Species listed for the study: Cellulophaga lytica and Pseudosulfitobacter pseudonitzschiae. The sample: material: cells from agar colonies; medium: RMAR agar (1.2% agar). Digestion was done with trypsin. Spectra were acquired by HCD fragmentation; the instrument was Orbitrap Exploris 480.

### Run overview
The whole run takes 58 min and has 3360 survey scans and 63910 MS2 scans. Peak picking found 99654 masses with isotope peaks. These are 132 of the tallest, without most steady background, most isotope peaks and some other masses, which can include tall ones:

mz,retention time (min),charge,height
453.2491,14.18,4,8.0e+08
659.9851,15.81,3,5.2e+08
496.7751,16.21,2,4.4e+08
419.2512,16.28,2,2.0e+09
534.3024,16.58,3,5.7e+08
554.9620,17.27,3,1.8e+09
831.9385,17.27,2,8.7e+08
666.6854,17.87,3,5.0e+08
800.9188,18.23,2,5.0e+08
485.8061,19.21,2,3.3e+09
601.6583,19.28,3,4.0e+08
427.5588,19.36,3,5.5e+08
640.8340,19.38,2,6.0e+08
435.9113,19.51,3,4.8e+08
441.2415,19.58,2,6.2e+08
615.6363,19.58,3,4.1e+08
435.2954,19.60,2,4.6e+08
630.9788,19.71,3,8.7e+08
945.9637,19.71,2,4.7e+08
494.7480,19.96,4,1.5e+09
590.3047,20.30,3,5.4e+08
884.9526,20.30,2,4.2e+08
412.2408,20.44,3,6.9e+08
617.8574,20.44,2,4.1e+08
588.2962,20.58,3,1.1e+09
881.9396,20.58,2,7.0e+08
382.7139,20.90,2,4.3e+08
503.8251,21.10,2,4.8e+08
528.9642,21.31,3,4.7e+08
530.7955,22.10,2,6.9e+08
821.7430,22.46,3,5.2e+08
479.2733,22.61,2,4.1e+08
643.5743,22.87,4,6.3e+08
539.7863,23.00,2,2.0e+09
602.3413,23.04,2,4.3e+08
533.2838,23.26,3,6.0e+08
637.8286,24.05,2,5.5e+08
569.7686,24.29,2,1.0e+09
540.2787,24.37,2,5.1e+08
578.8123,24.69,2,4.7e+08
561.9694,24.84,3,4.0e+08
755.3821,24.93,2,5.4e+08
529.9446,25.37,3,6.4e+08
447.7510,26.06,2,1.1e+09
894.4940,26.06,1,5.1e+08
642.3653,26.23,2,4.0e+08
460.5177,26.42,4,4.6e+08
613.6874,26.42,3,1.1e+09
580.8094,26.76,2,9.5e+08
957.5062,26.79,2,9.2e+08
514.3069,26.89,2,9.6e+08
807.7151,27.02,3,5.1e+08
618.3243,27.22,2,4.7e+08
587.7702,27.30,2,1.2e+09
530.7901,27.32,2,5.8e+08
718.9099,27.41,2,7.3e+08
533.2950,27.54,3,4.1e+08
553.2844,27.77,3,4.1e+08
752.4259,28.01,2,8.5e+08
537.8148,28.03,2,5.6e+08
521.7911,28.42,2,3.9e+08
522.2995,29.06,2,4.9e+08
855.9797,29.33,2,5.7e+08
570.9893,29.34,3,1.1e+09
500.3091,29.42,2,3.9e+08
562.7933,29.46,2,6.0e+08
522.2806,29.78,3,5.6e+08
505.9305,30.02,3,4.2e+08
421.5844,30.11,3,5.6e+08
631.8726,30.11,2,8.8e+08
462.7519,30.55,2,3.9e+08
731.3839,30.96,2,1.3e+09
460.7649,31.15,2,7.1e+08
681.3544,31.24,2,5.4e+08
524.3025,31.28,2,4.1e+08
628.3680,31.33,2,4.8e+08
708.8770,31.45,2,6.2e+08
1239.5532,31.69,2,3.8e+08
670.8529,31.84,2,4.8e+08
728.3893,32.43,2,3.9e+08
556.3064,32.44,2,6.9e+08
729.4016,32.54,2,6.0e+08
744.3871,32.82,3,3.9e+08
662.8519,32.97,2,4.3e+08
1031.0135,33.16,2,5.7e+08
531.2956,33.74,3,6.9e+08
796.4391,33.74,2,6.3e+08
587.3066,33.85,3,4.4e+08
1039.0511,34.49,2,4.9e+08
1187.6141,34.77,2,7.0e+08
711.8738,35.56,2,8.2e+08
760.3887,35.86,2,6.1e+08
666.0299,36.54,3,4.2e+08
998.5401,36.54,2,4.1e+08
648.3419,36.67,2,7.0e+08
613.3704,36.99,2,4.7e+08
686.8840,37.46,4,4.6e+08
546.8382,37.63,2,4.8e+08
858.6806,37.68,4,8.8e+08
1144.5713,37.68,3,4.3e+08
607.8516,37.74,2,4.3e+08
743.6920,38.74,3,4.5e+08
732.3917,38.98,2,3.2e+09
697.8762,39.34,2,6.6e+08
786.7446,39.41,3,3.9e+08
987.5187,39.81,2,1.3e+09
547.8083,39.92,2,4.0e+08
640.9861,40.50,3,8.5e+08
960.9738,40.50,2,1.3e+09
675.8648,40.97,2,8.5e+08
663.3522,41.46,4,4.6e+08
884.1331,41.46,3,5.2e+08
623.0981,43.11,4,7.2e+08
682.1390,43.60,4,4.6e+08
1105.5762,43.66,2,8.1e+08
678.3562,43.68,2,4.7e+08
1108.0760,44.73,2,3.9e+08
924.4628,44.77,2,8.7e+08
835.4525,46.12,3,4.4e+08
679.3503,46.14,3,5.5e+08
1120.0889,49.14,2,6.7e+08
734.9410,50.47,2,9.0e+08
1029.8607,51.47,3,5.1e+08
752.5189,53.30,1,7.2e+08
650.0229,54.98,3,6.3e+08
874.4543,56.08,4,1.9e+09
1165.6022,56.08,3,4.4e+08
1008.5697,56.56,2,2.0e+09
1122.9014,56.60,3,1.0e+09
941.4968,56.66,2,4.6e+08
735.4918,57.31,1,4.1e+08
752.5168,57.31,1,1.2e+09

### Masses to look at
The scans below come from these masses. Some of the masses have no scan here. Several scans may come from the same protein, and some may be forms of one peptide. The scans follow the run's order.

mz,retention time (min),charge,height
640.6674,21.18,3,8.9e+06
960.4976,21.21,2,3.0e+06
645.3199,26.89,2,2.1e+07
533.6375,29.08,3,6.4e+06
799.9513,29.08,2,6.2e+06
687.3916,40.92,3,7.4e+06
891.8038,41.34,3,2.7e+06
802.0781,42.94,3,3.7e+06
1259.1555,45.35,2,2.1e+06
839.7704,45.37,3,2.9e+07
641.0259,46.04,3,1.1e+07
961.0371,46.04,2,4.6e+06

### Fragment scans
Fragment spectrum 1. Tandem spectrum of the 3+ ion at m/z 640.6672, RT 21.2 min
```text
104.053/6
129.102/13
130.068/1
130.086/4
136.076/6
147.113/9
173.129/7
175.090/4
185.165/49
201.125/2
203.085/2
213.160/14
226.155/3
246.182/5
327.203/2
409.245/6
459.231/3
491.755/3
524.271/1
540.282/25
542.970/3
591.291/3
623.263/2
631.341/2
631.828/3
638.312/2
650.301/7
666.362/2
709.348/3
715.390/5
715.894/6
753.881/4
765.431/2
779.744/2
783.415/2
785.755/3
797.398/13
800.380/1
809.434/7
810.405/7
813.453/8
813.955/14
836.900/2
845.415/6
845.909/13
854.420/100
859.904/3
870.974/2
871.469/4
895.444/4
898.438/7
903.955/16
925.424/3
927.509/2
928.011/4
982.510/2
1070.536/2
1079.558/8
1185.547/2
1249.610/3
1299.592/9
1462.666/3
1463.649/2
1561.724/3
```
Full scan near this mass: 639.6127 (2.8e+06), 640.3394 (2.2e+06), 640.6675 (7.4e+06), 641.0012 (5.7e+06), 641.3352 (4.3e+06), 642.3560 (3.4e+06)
Explained peaks: y1-H2O = 129.102, y1-NH3 = 130.086, Imm-Y = 136.076, y1 = 147.113, a2 = 185.165, b2 = 213.160, y2 = 246.182, b3 = 327.203, y3 = 409.245, int. NSTR = 459.231, y4 = 524.271, y5 = 638.312, y6 = 709.348, y13(2+) = 753.881, y14(2+) = 797.398, y7 = 810.405, y15-H2O(2+) = 845.415, y15-NH3(2+) = 845.909, y15(2+) = 854.420, y16-NH3(2+) = 895.444, y16(2+) = 903.955, y8 = 925.424, y11 = 1249.610
Call: LVNSTRPNLDTANDYVK (99%)
Protein: ATPase associated with various cellular activities AAA_3 (Celly_0467, F0R9I0)

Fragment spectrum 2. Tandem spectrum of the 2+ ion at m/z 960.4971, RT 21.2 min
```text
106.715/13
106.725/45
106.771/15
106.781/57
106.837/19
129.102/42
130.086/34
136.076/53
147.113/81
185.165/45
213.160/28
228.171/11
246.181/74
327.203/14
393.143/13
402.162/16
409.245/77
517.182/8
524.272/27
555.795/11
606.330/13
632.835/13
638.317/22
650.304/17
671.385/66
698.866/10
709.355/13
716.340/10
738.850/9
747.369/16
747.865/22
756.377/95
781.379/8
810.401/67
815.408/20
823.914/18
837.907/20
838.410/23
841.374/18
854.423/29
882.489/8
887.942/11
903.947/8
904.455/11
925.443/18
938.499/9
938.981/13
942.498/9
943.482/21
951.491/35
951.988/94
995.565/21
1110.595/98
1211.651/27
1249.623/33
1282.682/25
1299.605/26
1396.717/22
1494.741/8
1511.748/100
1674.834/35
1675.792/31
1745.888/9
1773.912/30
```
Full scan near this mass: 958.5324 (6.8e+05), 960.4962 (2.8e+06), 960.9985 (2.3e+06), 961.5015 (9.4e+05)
Same neutral mass as scan 1, at another charge and at about the same time. Recurring here: scan 1's y3, y4, y5, y6, y7, y11, y15(2+) and y16(2+).
Explained peaks: y1-H2O = 129.102, y1-NH3 = 130.086, Imm-Y = 136.076, y1 = 147.113, a2 = 185.165, b2 = 213.160, y2-H2O = 228.171, y2 = 246.181, b3 = 327.203, int. NDY = 393.143, int. DTAN = 402.162, y3 = 409.245, y4 = 524.272, b10(2+) = 555.795, b11(2+) = 606.330, b12-H2O(2+) = 632.835, y5 = 638.317, b6 = 671.385, b13(2+) = 698.866, y6 = 709.355, b14-H2O(2+) = 747.369, b14-NH3(2+) = 747.865, b14(2+) = 756.377, y7 = 810.401, b15(2+) = 837.907, b15(2+) M+1 = 838.410, y15(2+) = 854.423, b8 = 882.489, y16(2+) = 903.947, y16(2+) M+1 = 904.455, precursor-H2O(2+) = 951.491, precursor-NH3(2+) = 951.988, b9 = 995.565, b10 = 1110.595, b11 = 1211.651, y11 = 1249.623, b12 = 1282.682, b13 = 1396.717, b14-NH3 = 1494.741, b14 = 1511.748, b15 = 1674.834
Call: LVNSTRPNLDTANDYVK (99%)
Protein: ATPase associated with various cellular activities AAA_3 (Celly_0467, F0R9I0)

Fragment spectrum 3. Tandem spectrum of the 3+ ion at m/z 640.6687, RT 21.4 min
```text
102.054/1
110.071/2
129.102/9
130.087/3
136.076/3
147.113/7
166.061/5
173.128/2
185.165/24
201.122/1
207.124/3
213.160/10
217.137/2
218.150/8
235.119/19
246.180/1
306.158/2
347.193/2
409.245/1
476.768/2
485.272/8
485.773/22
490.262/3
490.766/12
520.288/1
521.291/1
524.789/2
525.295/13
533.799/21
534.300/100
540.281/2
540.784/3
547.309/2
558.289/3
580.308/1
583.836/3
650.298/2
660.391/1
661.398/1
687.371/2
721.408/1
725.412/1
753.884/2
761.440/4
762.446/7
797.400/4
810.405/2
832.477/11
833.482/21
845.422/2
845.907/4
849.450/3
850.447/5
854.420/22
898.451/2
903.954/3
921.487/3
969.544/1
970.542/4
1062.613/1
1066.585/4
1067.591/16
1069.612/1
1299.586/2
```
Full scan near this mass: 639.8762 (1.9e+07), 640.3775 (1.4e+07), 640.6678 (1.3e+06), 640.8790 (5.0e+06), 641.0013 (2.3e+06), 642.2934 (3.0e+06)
Same precursor as scan 1 and at about the same time. Shared peaks include scan 1's y1, y2, y3, y7, y13(2+), y14(2+), y15(2+) and y16(2+).
Explained peaks: y1-H2O = 129.102, y1-NH3 = 130.087, Imm-Y = 136.076, y1 = 147.113, a2 = 185.165, b2 = 213.160, y2 = 246.180, y3 = 409.245, y13(2+) = 753.884, y14(2+) = 797.400, y7 = 810.405, y15-H2O(2+) = 845.422, y15-NH3(2+) = 845.907, y15(2+) = 854.420, y16(2+) = 903.954
Call: LVNSTRPNLDTANDYVK (99%)
Protein: ATPase associated with various cellular activities AAA_3 (Celly_0467, F0R9I0)
Looks chimeric with: LVPHATLSIEAK/2 at m/z 639.88, with y2 = 218.150, y3 = 347.193, y5 = 547.309, y6 = 660.391, y7 = 761.440, y8 = 832.477, y9 = 969.544, y10 = 1066.585

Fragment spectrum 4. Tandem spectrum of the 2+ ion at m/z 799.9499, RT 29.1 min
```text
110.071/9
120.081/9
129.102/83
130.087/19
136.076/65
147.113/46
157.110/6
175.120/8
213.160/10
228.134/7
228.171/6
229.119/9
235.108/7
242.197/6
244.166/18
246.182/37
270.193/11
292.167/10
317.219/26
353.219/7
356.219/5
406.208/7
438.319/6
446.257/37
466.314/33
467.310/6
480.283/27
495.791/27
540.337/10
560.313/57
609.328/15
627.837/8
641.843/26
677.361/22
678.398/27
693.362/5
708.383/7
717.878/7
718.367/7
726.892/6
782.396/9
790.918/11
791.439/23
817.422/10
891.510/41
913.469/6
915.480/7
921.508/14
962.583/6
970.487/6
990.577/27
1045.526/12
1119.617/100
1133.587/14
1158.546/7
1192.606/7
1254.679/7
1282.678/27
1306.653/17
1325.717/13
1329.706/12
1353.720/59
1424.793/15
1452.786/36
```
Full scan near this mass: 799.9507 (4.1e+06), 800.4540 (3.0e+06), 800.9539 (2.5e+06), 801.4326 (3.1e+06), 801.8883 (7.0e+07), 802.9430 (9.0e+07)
Explained peaks: y1-H2O = 129.102, y1-NH3 = 130.087, Imm-Y = 136.076, y1 = 147.113, y2-H2O = 228.171, int. VE = 229.119, int. YA = 235.108, a2 = 242.197, y2 = 246.182, b2 = 270.193, y3 = 317.219, a4 = 438.319, b8(2+) = 446.257, b4 = 466.314, y4 = 480.283, b9(2+) = 495.791, b10(2+) = 560.313, y5 = 609.328, b11(2+) = 641.843, b12(2+) = 677.361, b6 = 678.398, b13(2+) = 726.892, precursor-NH3(2+) = 791.439, b8 = 891.510, y8 = 921.508, a9 = 962.583, b9 = 990.577, b10 = 1119.617, y10 = 1133.587, a11 = 1254.679, b11 = 1282.678, a12 = 1325.717, y12 = 1329.706, b12 = 1353.720, y13-H2O = 1424.793, b13 = 1452.786
Call: RIPVPDNVVEYAVK (99%)
Protein: ATPase associated with various cellular activities AAA_3 (Celly_0467, F0R9I0)

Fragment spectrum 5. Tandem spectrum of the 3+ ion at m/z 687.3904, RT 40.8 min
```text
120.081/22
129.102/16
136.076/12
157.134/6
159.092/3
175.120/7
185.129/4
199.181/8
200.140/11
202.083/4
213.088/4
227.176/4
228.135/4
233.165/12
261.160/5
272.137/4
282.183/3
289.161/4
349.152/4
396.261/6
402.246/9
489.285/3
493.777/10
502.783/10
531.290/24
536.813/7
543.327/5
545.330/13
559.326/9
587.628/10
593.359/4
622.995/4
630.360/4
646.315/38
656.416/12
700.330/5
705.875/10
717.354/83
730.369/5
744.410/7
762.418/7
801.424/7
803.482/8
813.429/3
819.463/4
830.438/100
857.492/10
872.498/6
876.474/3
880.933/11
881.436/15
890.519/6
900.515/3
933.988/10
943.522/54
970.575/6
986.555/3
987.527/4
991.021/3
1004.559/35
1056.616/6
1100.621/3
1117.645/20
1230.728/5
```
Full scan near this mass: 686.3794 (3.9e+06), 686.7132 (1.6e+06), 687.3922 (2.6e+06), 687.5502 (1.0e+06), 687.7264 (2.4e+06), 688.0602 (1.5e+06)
Explained peaks: Imm-F = 120.081, int. LA-CO = 157.134, y1 = 175.120, int. LA = 185.129, int. II-CO = 199.181, int. NI-CO = 200.140, int. SN = 202.083, int. II = 227.176, int. NI = 228.135, a2 = 233.165, b2 = 261.160, y2-NH3 = 272.137, y2 = 289.161, int. FSN = 349.152, int. IKGP = 396.261, y3 = 402.246, b9-H2O(2+) = 493.777, b9(2+) = 502.783, y4 = 531.290, b5 = 543.327, b10(2+) = 559.326, y5 = 646.315, b6 = 656.416, y6-NH3 = 700.330, y6 = 717.354, b7 = 803.482, y7 = 830.438, b8-H2O = 872.498, b8 = 890.519, y16(2+) = 900.515, y8 = 943.522, b9-H2O = 986.555, b9-NH3 = 987.527, b9 = 1004.559, y9 = 1056.616, b10-NH3 = 1100.621, b10 = 1117.645, b11 = 1230.728
Call: FIKGPIFSNIILADEINR (99%)
Protein: ATPase associated with various cellular activities AAA_3 (Celly_0467, F0R9I0)

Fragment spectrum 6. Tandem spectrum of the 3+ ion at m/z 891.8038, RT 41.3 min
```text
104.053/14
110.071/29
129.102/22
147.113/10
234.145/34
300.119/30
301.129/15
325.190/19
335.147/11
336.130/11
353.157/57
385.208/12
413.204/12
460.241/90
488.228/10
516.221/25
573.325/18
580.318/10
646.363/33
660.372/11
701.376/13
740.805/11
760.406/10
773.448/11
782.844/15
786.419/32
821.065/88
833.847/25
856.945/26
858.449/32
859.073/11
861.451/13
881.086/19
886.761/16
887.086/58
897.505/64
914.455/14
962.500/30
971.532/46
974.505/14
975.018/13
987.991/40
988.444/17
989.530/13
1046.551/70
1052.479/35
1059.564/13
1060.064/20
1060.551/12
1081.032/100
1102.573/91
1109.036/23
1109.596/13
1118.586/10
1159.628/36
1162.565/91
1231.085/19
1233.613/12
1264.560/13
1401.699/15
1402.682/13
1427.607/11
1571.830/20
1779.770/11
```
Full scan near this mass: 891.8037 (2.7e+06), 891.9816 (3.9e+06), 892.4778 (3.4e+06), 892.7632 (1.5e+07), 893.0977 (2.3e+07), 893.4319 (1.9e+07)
Explained peaks: Imm-M = 104.053, int. PSD = 300.119, int. PSDI = 413.204, y10(2+) = 580.318, b5 = 646.363, y5 = 660.372, y6 = 773.448, y14(2+) = 786.419, b7 = 858.449, b8 = 971.532, y8 = 989.530, y9 = 1046.551, b9 = 1102.573, y10 = 1159.628, b12 = 1401.699, y14 = 1571.830
Call: RIQFTPDLMPSDILGSEILDEKR (90%)
Protein: ATPase associated with various cellular activities AAA_3 (Celly_0467, F0R9I0)
Looks chimeric with: TNHYWFDMNRDWLPVQLPESK/3 at m/z 892.76, with y1 = 147.113, y2 = 234.145, b3 = 353.157, y4 = 460.241, b4 = 516.221, y5 = 573.325, y8 = 897.505, b13 = 1779.770

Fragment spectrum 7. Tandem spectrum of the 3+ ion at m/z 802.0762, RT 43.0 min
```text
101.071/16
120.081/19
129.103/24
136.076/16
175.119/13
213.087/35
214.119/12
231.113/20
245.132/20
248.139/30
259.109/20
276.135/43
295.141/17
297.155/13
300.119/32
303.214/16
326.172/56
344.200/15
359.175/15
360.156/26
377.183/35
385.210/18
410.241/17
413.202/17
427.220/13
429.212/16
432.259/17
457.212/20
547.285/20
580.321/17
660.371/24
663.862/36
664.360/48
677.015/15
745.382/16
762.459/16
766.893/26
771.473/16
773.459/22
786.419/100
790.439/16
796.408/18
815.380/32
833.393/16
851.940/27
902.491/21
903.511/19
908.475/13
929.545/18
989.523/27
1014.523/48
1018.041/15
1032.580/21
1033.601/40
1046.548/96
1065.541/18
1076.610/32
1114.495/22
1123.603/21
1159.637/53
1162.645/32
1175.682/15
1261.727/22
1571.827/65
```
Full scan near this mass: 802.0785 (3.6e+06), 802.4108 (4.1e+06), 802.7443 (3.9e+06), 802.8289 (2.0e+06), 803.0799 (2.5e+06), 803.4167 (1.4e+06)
Against scan 6, this peptide measures about 269.18 Da lighter. The peaks in common include scan 6's y5, y6, y8, y9, y10, y10(2+), y14 and y14(2+). Shifted by that mass: that scan's b5 to 377.183 (b3 here), b9 to 833.393 (b7 here).
Explained peaks: a1 = 101.071, Imm-F = 120.081, y1 = 175.119, int. PD = 213.087, int. LM = 245.132, a2 = 248.139, b2-NH3 = 259.109, b2 = 276.135, int. PSD = 300.119, y2 = 303.214, int. PDL = 326.172, b3-H2O = 359.175, b3-NH3 = 360.156, b3 = 377.183, int. PSDI = 413.202, int. TPDL = 427.220, y3 = 432.259, b4-NH3 = 457.212, y4 = 547.285, y10(2+) = 580.321, y5 = 660.371, y6 = 773.459, y14(2+) = 786.419, precursor-NH3(3+) = 796.408, b7-H2O = 815.380, b7 = 833.393, y15(2+) = 851.940, y7 = 902.491, y16(2+) = 908.475, y8 = 989.523, y18(2+) = 1014.523, y9 = 1046.548, b10-H2O = 1114.495, y10 = 1159.637, y14 = 1571.827
Call: QFTPDLMPSDILGSEILDEKR (99%)
Protein: ATPase associated with various cellular activities AAA_3 (Celly_0467, F0R9I0)

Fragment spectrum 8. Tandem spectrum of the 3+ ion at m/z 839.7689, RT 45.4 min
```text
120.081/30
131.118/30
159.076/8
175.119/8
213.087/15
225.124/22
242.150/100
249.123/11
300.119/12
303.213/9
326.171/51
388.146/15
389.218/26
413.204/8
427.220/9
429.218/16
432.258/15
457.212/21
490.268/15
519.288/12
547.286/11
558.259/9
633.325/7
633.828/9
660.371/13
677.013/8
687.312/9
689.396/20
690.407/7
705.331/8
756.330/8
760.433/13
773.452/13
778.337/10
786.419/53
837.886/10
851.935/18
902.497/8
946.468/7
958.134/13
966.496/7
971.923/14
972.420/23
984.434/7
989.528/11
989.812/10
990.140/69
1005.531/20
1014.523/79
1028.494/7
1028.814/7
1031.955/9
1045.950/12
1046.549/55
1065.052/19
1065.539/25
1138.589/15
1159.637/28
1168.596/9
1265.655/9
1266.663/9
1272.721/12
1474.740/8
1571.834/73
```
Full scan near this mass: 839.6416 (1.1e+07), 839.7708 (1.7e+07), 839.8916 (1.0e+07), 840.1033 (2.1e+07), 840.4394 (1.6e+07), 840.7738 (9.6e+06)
Relative to scan 7, the neutral mass is about 113.08 Da heavier. Shared peaks include that scan's y7, y8, y9, y10, y14, y14(2+), y15(2+) and y18(2+). Moved by the same mass: that scan's b2 to 389.218 (b3 here), b3 to 490.268 (b4 here), b7 to 946.468 (b8 here).
Explained peaks: Imm-F = 120.081, y1 = 175.119, int. PD = 213.087, b2-NH3 = 225.124, b2 = 242.150, int. FT = 249.123, int. PSD = 300.119, y2 = 303.213, int. PDL = 326.171, b3 = 389.218, int. PSDI = 413.204, int. TPDL = 427.220, int. LMPS = 429.218, y3 = 432.258, int. PDLM = 457.212, b4 = 490.268, y4 = 547.286, y5 = 660.371, y6 = 773.452, y14(2+) = 786.419, y15(2+) = 851.935, y7 = 902.497, b8 = 946.468, y8 = 989.528, y18-H2O(2+) = 1005.531, y18(2+) = 1014.523, y9 = 1046.549, y19(2+) = 1065.052, y20(2+) = 1138.589, y10 = 1159.637, y11 = 1272.721, y14 = 1571.834
Call: IQFTPDLMPSDILGSEILDEKR (99%)
Protein: ATPase associated with various cellular activities AAA_3 (Celly_0467, F0R9I0)

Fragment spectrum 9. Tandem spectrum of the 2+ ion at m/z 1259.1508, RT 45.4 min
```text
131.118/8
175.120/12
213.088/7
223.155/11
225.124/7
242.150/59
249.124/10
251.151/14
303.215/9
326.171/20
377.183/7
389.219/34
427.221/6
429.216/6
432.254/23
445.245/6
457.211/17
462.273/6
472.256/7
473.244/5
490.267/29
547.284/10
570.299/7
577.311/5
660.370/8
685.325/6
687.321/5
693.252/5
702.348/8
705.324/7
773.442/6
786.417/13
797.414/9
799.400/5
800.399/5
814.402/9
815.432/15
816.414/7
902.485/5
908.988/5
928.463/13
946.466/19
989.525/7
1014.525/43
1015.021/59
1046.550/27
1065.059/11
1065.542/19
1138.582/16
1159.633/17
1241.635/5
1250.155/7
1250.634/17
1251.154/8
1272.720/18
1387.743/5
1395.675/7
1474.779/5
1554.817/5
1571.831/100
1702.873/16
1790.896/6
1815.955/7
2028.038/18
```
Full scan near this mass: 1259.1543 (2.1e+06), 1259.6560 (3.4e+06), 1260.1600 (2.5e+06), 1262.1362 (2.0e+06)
The same neutral mass as scan 8, in a different charge state and at about the same time. The peaks in common include scan 8's y8, y9, y10, y11, y14, y14(2+), y18(2+) and y20(2+).
Explained peaks: y1 = 175.120, int. PD = 213.088, b2-NH3 = 225.124, b2 = 242.150, int. FT = 249.124, y2 = 303.215, int. PDL = 326.171, int. QFT = 377.183, b3 = 389.219, int. TPDL = 427.221, int. LMPS = 429.216, y3 = 432.254, int. PDLM = 457.211, a4 = 462.273, b4-H2O = 472.256, b4-NH3 = 473.244, b4 = 490.267, y4 = 547.284, b5-NH3 = 570.299, y5 = 660.370, b6-NH3 = 685.325, b6 = 702.348, y14(2+) = 786.417, b7-H2O = 797.414, b7 = 815.432, b8-H2O = 928.463, b8 = 946.466, y8 = 989.525, y18(2+) = 1014.525, y18(2+) M+1 = 1015.021, y9 = 1046.550, y20(2+) = 1138.582, y10 = 1159.633, precursor-H2O(2+) = 1250.155, precursor-NH3(2+) = 1250.634, y11 = 1272.720, y12 = 1387.743, y13 = 1474.779, y14-NH3 = 1554.817, y14 = 1571.831, y15 = 1702.873, y16 = 1815.955, y18 = 2028.038
Call: IQFTPDLMPSDILGSEILDEKR (99%)
Protein: ATPase associated with various cellular activities AAA_3 (Celly_0467, F0R9I0)

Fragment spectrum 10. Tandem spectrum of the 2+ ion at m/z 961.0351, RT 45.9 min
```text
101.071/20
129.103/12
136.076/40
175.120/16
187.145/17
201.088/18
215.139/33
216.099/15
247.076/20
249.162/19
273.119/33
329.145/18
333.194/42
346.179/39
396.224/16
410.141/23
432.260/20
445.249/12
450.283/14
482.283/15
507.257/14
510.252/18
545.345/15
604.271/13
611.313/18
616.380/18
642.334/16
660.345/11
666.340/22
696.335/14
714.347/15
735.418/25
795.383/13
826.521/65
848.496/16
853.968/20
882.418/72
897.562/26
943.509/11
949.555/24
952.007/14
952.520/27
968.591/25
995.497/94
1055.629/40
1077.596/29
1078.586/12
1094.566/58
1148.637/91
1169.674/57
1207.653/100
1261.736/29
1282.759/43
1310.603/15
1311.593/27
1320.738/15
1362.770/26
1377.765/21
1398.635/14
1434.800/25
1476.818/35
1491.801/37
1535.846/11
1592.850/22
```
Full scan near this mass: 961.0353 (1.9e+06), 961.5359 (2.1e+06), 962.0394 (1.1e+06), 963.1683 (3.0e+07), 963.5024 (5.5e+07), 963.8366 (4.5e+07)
Explained peaks: Imm-Q = 101.071, y1 = 175.120, a2 = 187.145, b2 = 215.139, b3 = 346.179, b4 = 445.249, y3 = 450.283, b6-H2O = 642.334, b6 = 660.345, y6 = 735.418, y7 = 848.496, y15(2+) = 853.968, y8 = 949.555, precursor-NH3(2+) = 952.520, y9 = 1077.596, y10 = 1148.637, y11 = 1261.736, y12 = 1362.770, y13 = 1476.818
Call: TLMVNTIAQTLGLDFKR (99%)
Protein: ATPase associated with various cellular activities AAA_3 (Celly_0467, F0R9I0)

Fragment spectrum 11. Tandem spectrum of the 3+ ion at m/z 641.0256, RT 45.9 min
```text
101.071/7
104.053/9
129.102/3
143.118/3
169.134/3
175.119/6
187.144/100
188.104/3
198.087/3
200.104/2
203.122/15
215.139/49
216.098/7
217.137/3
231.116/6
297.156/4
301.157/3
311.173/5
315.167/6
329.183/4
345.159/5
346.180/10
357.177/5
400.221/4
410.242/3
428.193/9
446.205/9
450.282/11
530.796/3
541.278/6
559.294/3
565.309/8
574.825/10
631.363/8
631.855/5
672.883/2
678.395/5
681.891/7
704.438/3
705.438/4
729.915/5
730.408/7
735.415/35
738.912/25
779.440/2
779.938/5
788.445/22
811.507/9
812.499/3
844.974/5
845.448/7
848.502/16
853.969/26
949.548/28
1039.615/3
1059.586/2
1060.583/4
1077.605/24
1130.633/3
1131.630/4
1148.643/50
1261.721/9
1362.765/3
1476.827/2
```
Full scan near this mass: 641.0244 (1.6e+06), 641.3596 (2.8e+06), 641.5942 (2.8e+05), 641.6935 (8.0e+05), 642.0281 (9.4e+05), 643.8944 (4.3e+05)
Same neutral mass as scan 10, at another charge and at about the same time. Shared peaks include that scan's y7, y8, y9, y10, y11, y12, y13 and y15(2+).
Explained peaks: Imm-Q = 101.071, Imm-M = 104.053, y1 = 175.119, a2 = 187.144, int. NT-CO = 188.104, int. NT-H2O = 198.087, int. AQ = 200.104, int. MV-CO = 203.122, b2 = 215.139, int. NT = 216.098, int. MV = 231.116, int. VNT-H2O = 297.156, int. NTI-H2O = 311.173, int. VNT = 315.167, int. NTI = 329.183, int. MVN = 345.159, b3 = 346.180, int. NTIA = 400.221, int. MVNT = 446.205, y3 = 450.282, y9-NH3(2+) = 530.796, b5-H2O = 541.278, b5 = 559.294, y4 = 565.309, y10(2+) = 574.825, y11(2+) = 631.363, y12-H2O(2+) = 672.883, y5 = 678.395, y12(2+) = 681.891, y6 = 735.415, y13(2+) = 738.912, y14-H2O(2+) = 779.440, y14-NH3(2+) = 779.938, y14(2+) = 788.445, y15-NH3(2+) = 845.448, y7 = 848.502, y15(2+) = 853.969, y8 = 949.548, y9-H2O = 1059.586, y9-NH3 = 1060.583, y9 = 1077.605, y10-H2O = 1130.633, y10 = 1148.643, y11 = 1261.721, y12 = 1362.765, y13 = 1476.827
Call: TLMVNTIAQTLGLDFKR (99%)
Protein: ATPase associated with various cellular activities AAA_3 (Celly_0467, F0R9I0)

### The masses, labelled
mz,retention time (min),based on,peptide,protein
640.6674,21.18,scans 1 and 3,LVNSTRPNLDTANDYVK,ATPase associated with various cellular activities AAA_3 (F0R9I0)
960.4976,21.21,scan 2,LVNSTRPNLDTANDYVK,ATPase associated with various cellular activities AAA_3 (F0R9I0)
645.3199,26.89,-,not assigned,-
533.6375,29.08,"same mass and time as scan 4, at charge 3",RIPVPDNVVEYAVK,ATPase associated with various cellular activities AAA_3 (F0R9I0)
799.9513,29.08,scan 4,RIPVPDNVVEYAVK,ATPase associated with various cellular activities AAA_3 (F0R9I0)
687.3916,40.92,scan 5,FIKGPIFSNIILADEINR,ATPase associated with various cellular activities AAA_3 (F0R9I0)
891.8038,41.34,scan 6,RIQFTPDLMPSDILGSEILDEKR,ATPase associated with various cellular activities AAA_3 (F0R9I0)
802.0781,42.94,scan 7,QFTPDLMPSDILGSEILDEKR,ATPase associated with various cellular activities AAA_3 (F0R9I0)
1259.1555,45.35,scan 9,IQFTPDLMPSDILGSEILDEKR,ATPase associated with various cellular activities AAA_3 (F0R9I0)
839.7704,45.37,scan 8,IQFTPDLMPSDILGSEILDEKR,ATPase associated with various cellular activities AAA_3 (F0R9I0)
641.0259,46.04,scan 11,TLMVNTIAQTLGLDFKR,ATPase associated with various cellular activities AAA_3 (F0R9I0)
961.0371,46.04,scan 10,TLMVNTIAQTLGLDFKR,ATPase associated with various cellular activities AAA_3 (F0R9I0)

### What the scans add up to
- Scans 1, 2, 3, 4, 5, 6, 7, 8, 9, 10 and 11: 7 peptides of ATPase associated with various cellular activities AAA_3 (Celly_0467, F0R9I0). These scans cover residues 56-94, 98-115 and 218-248 of its 317 residues.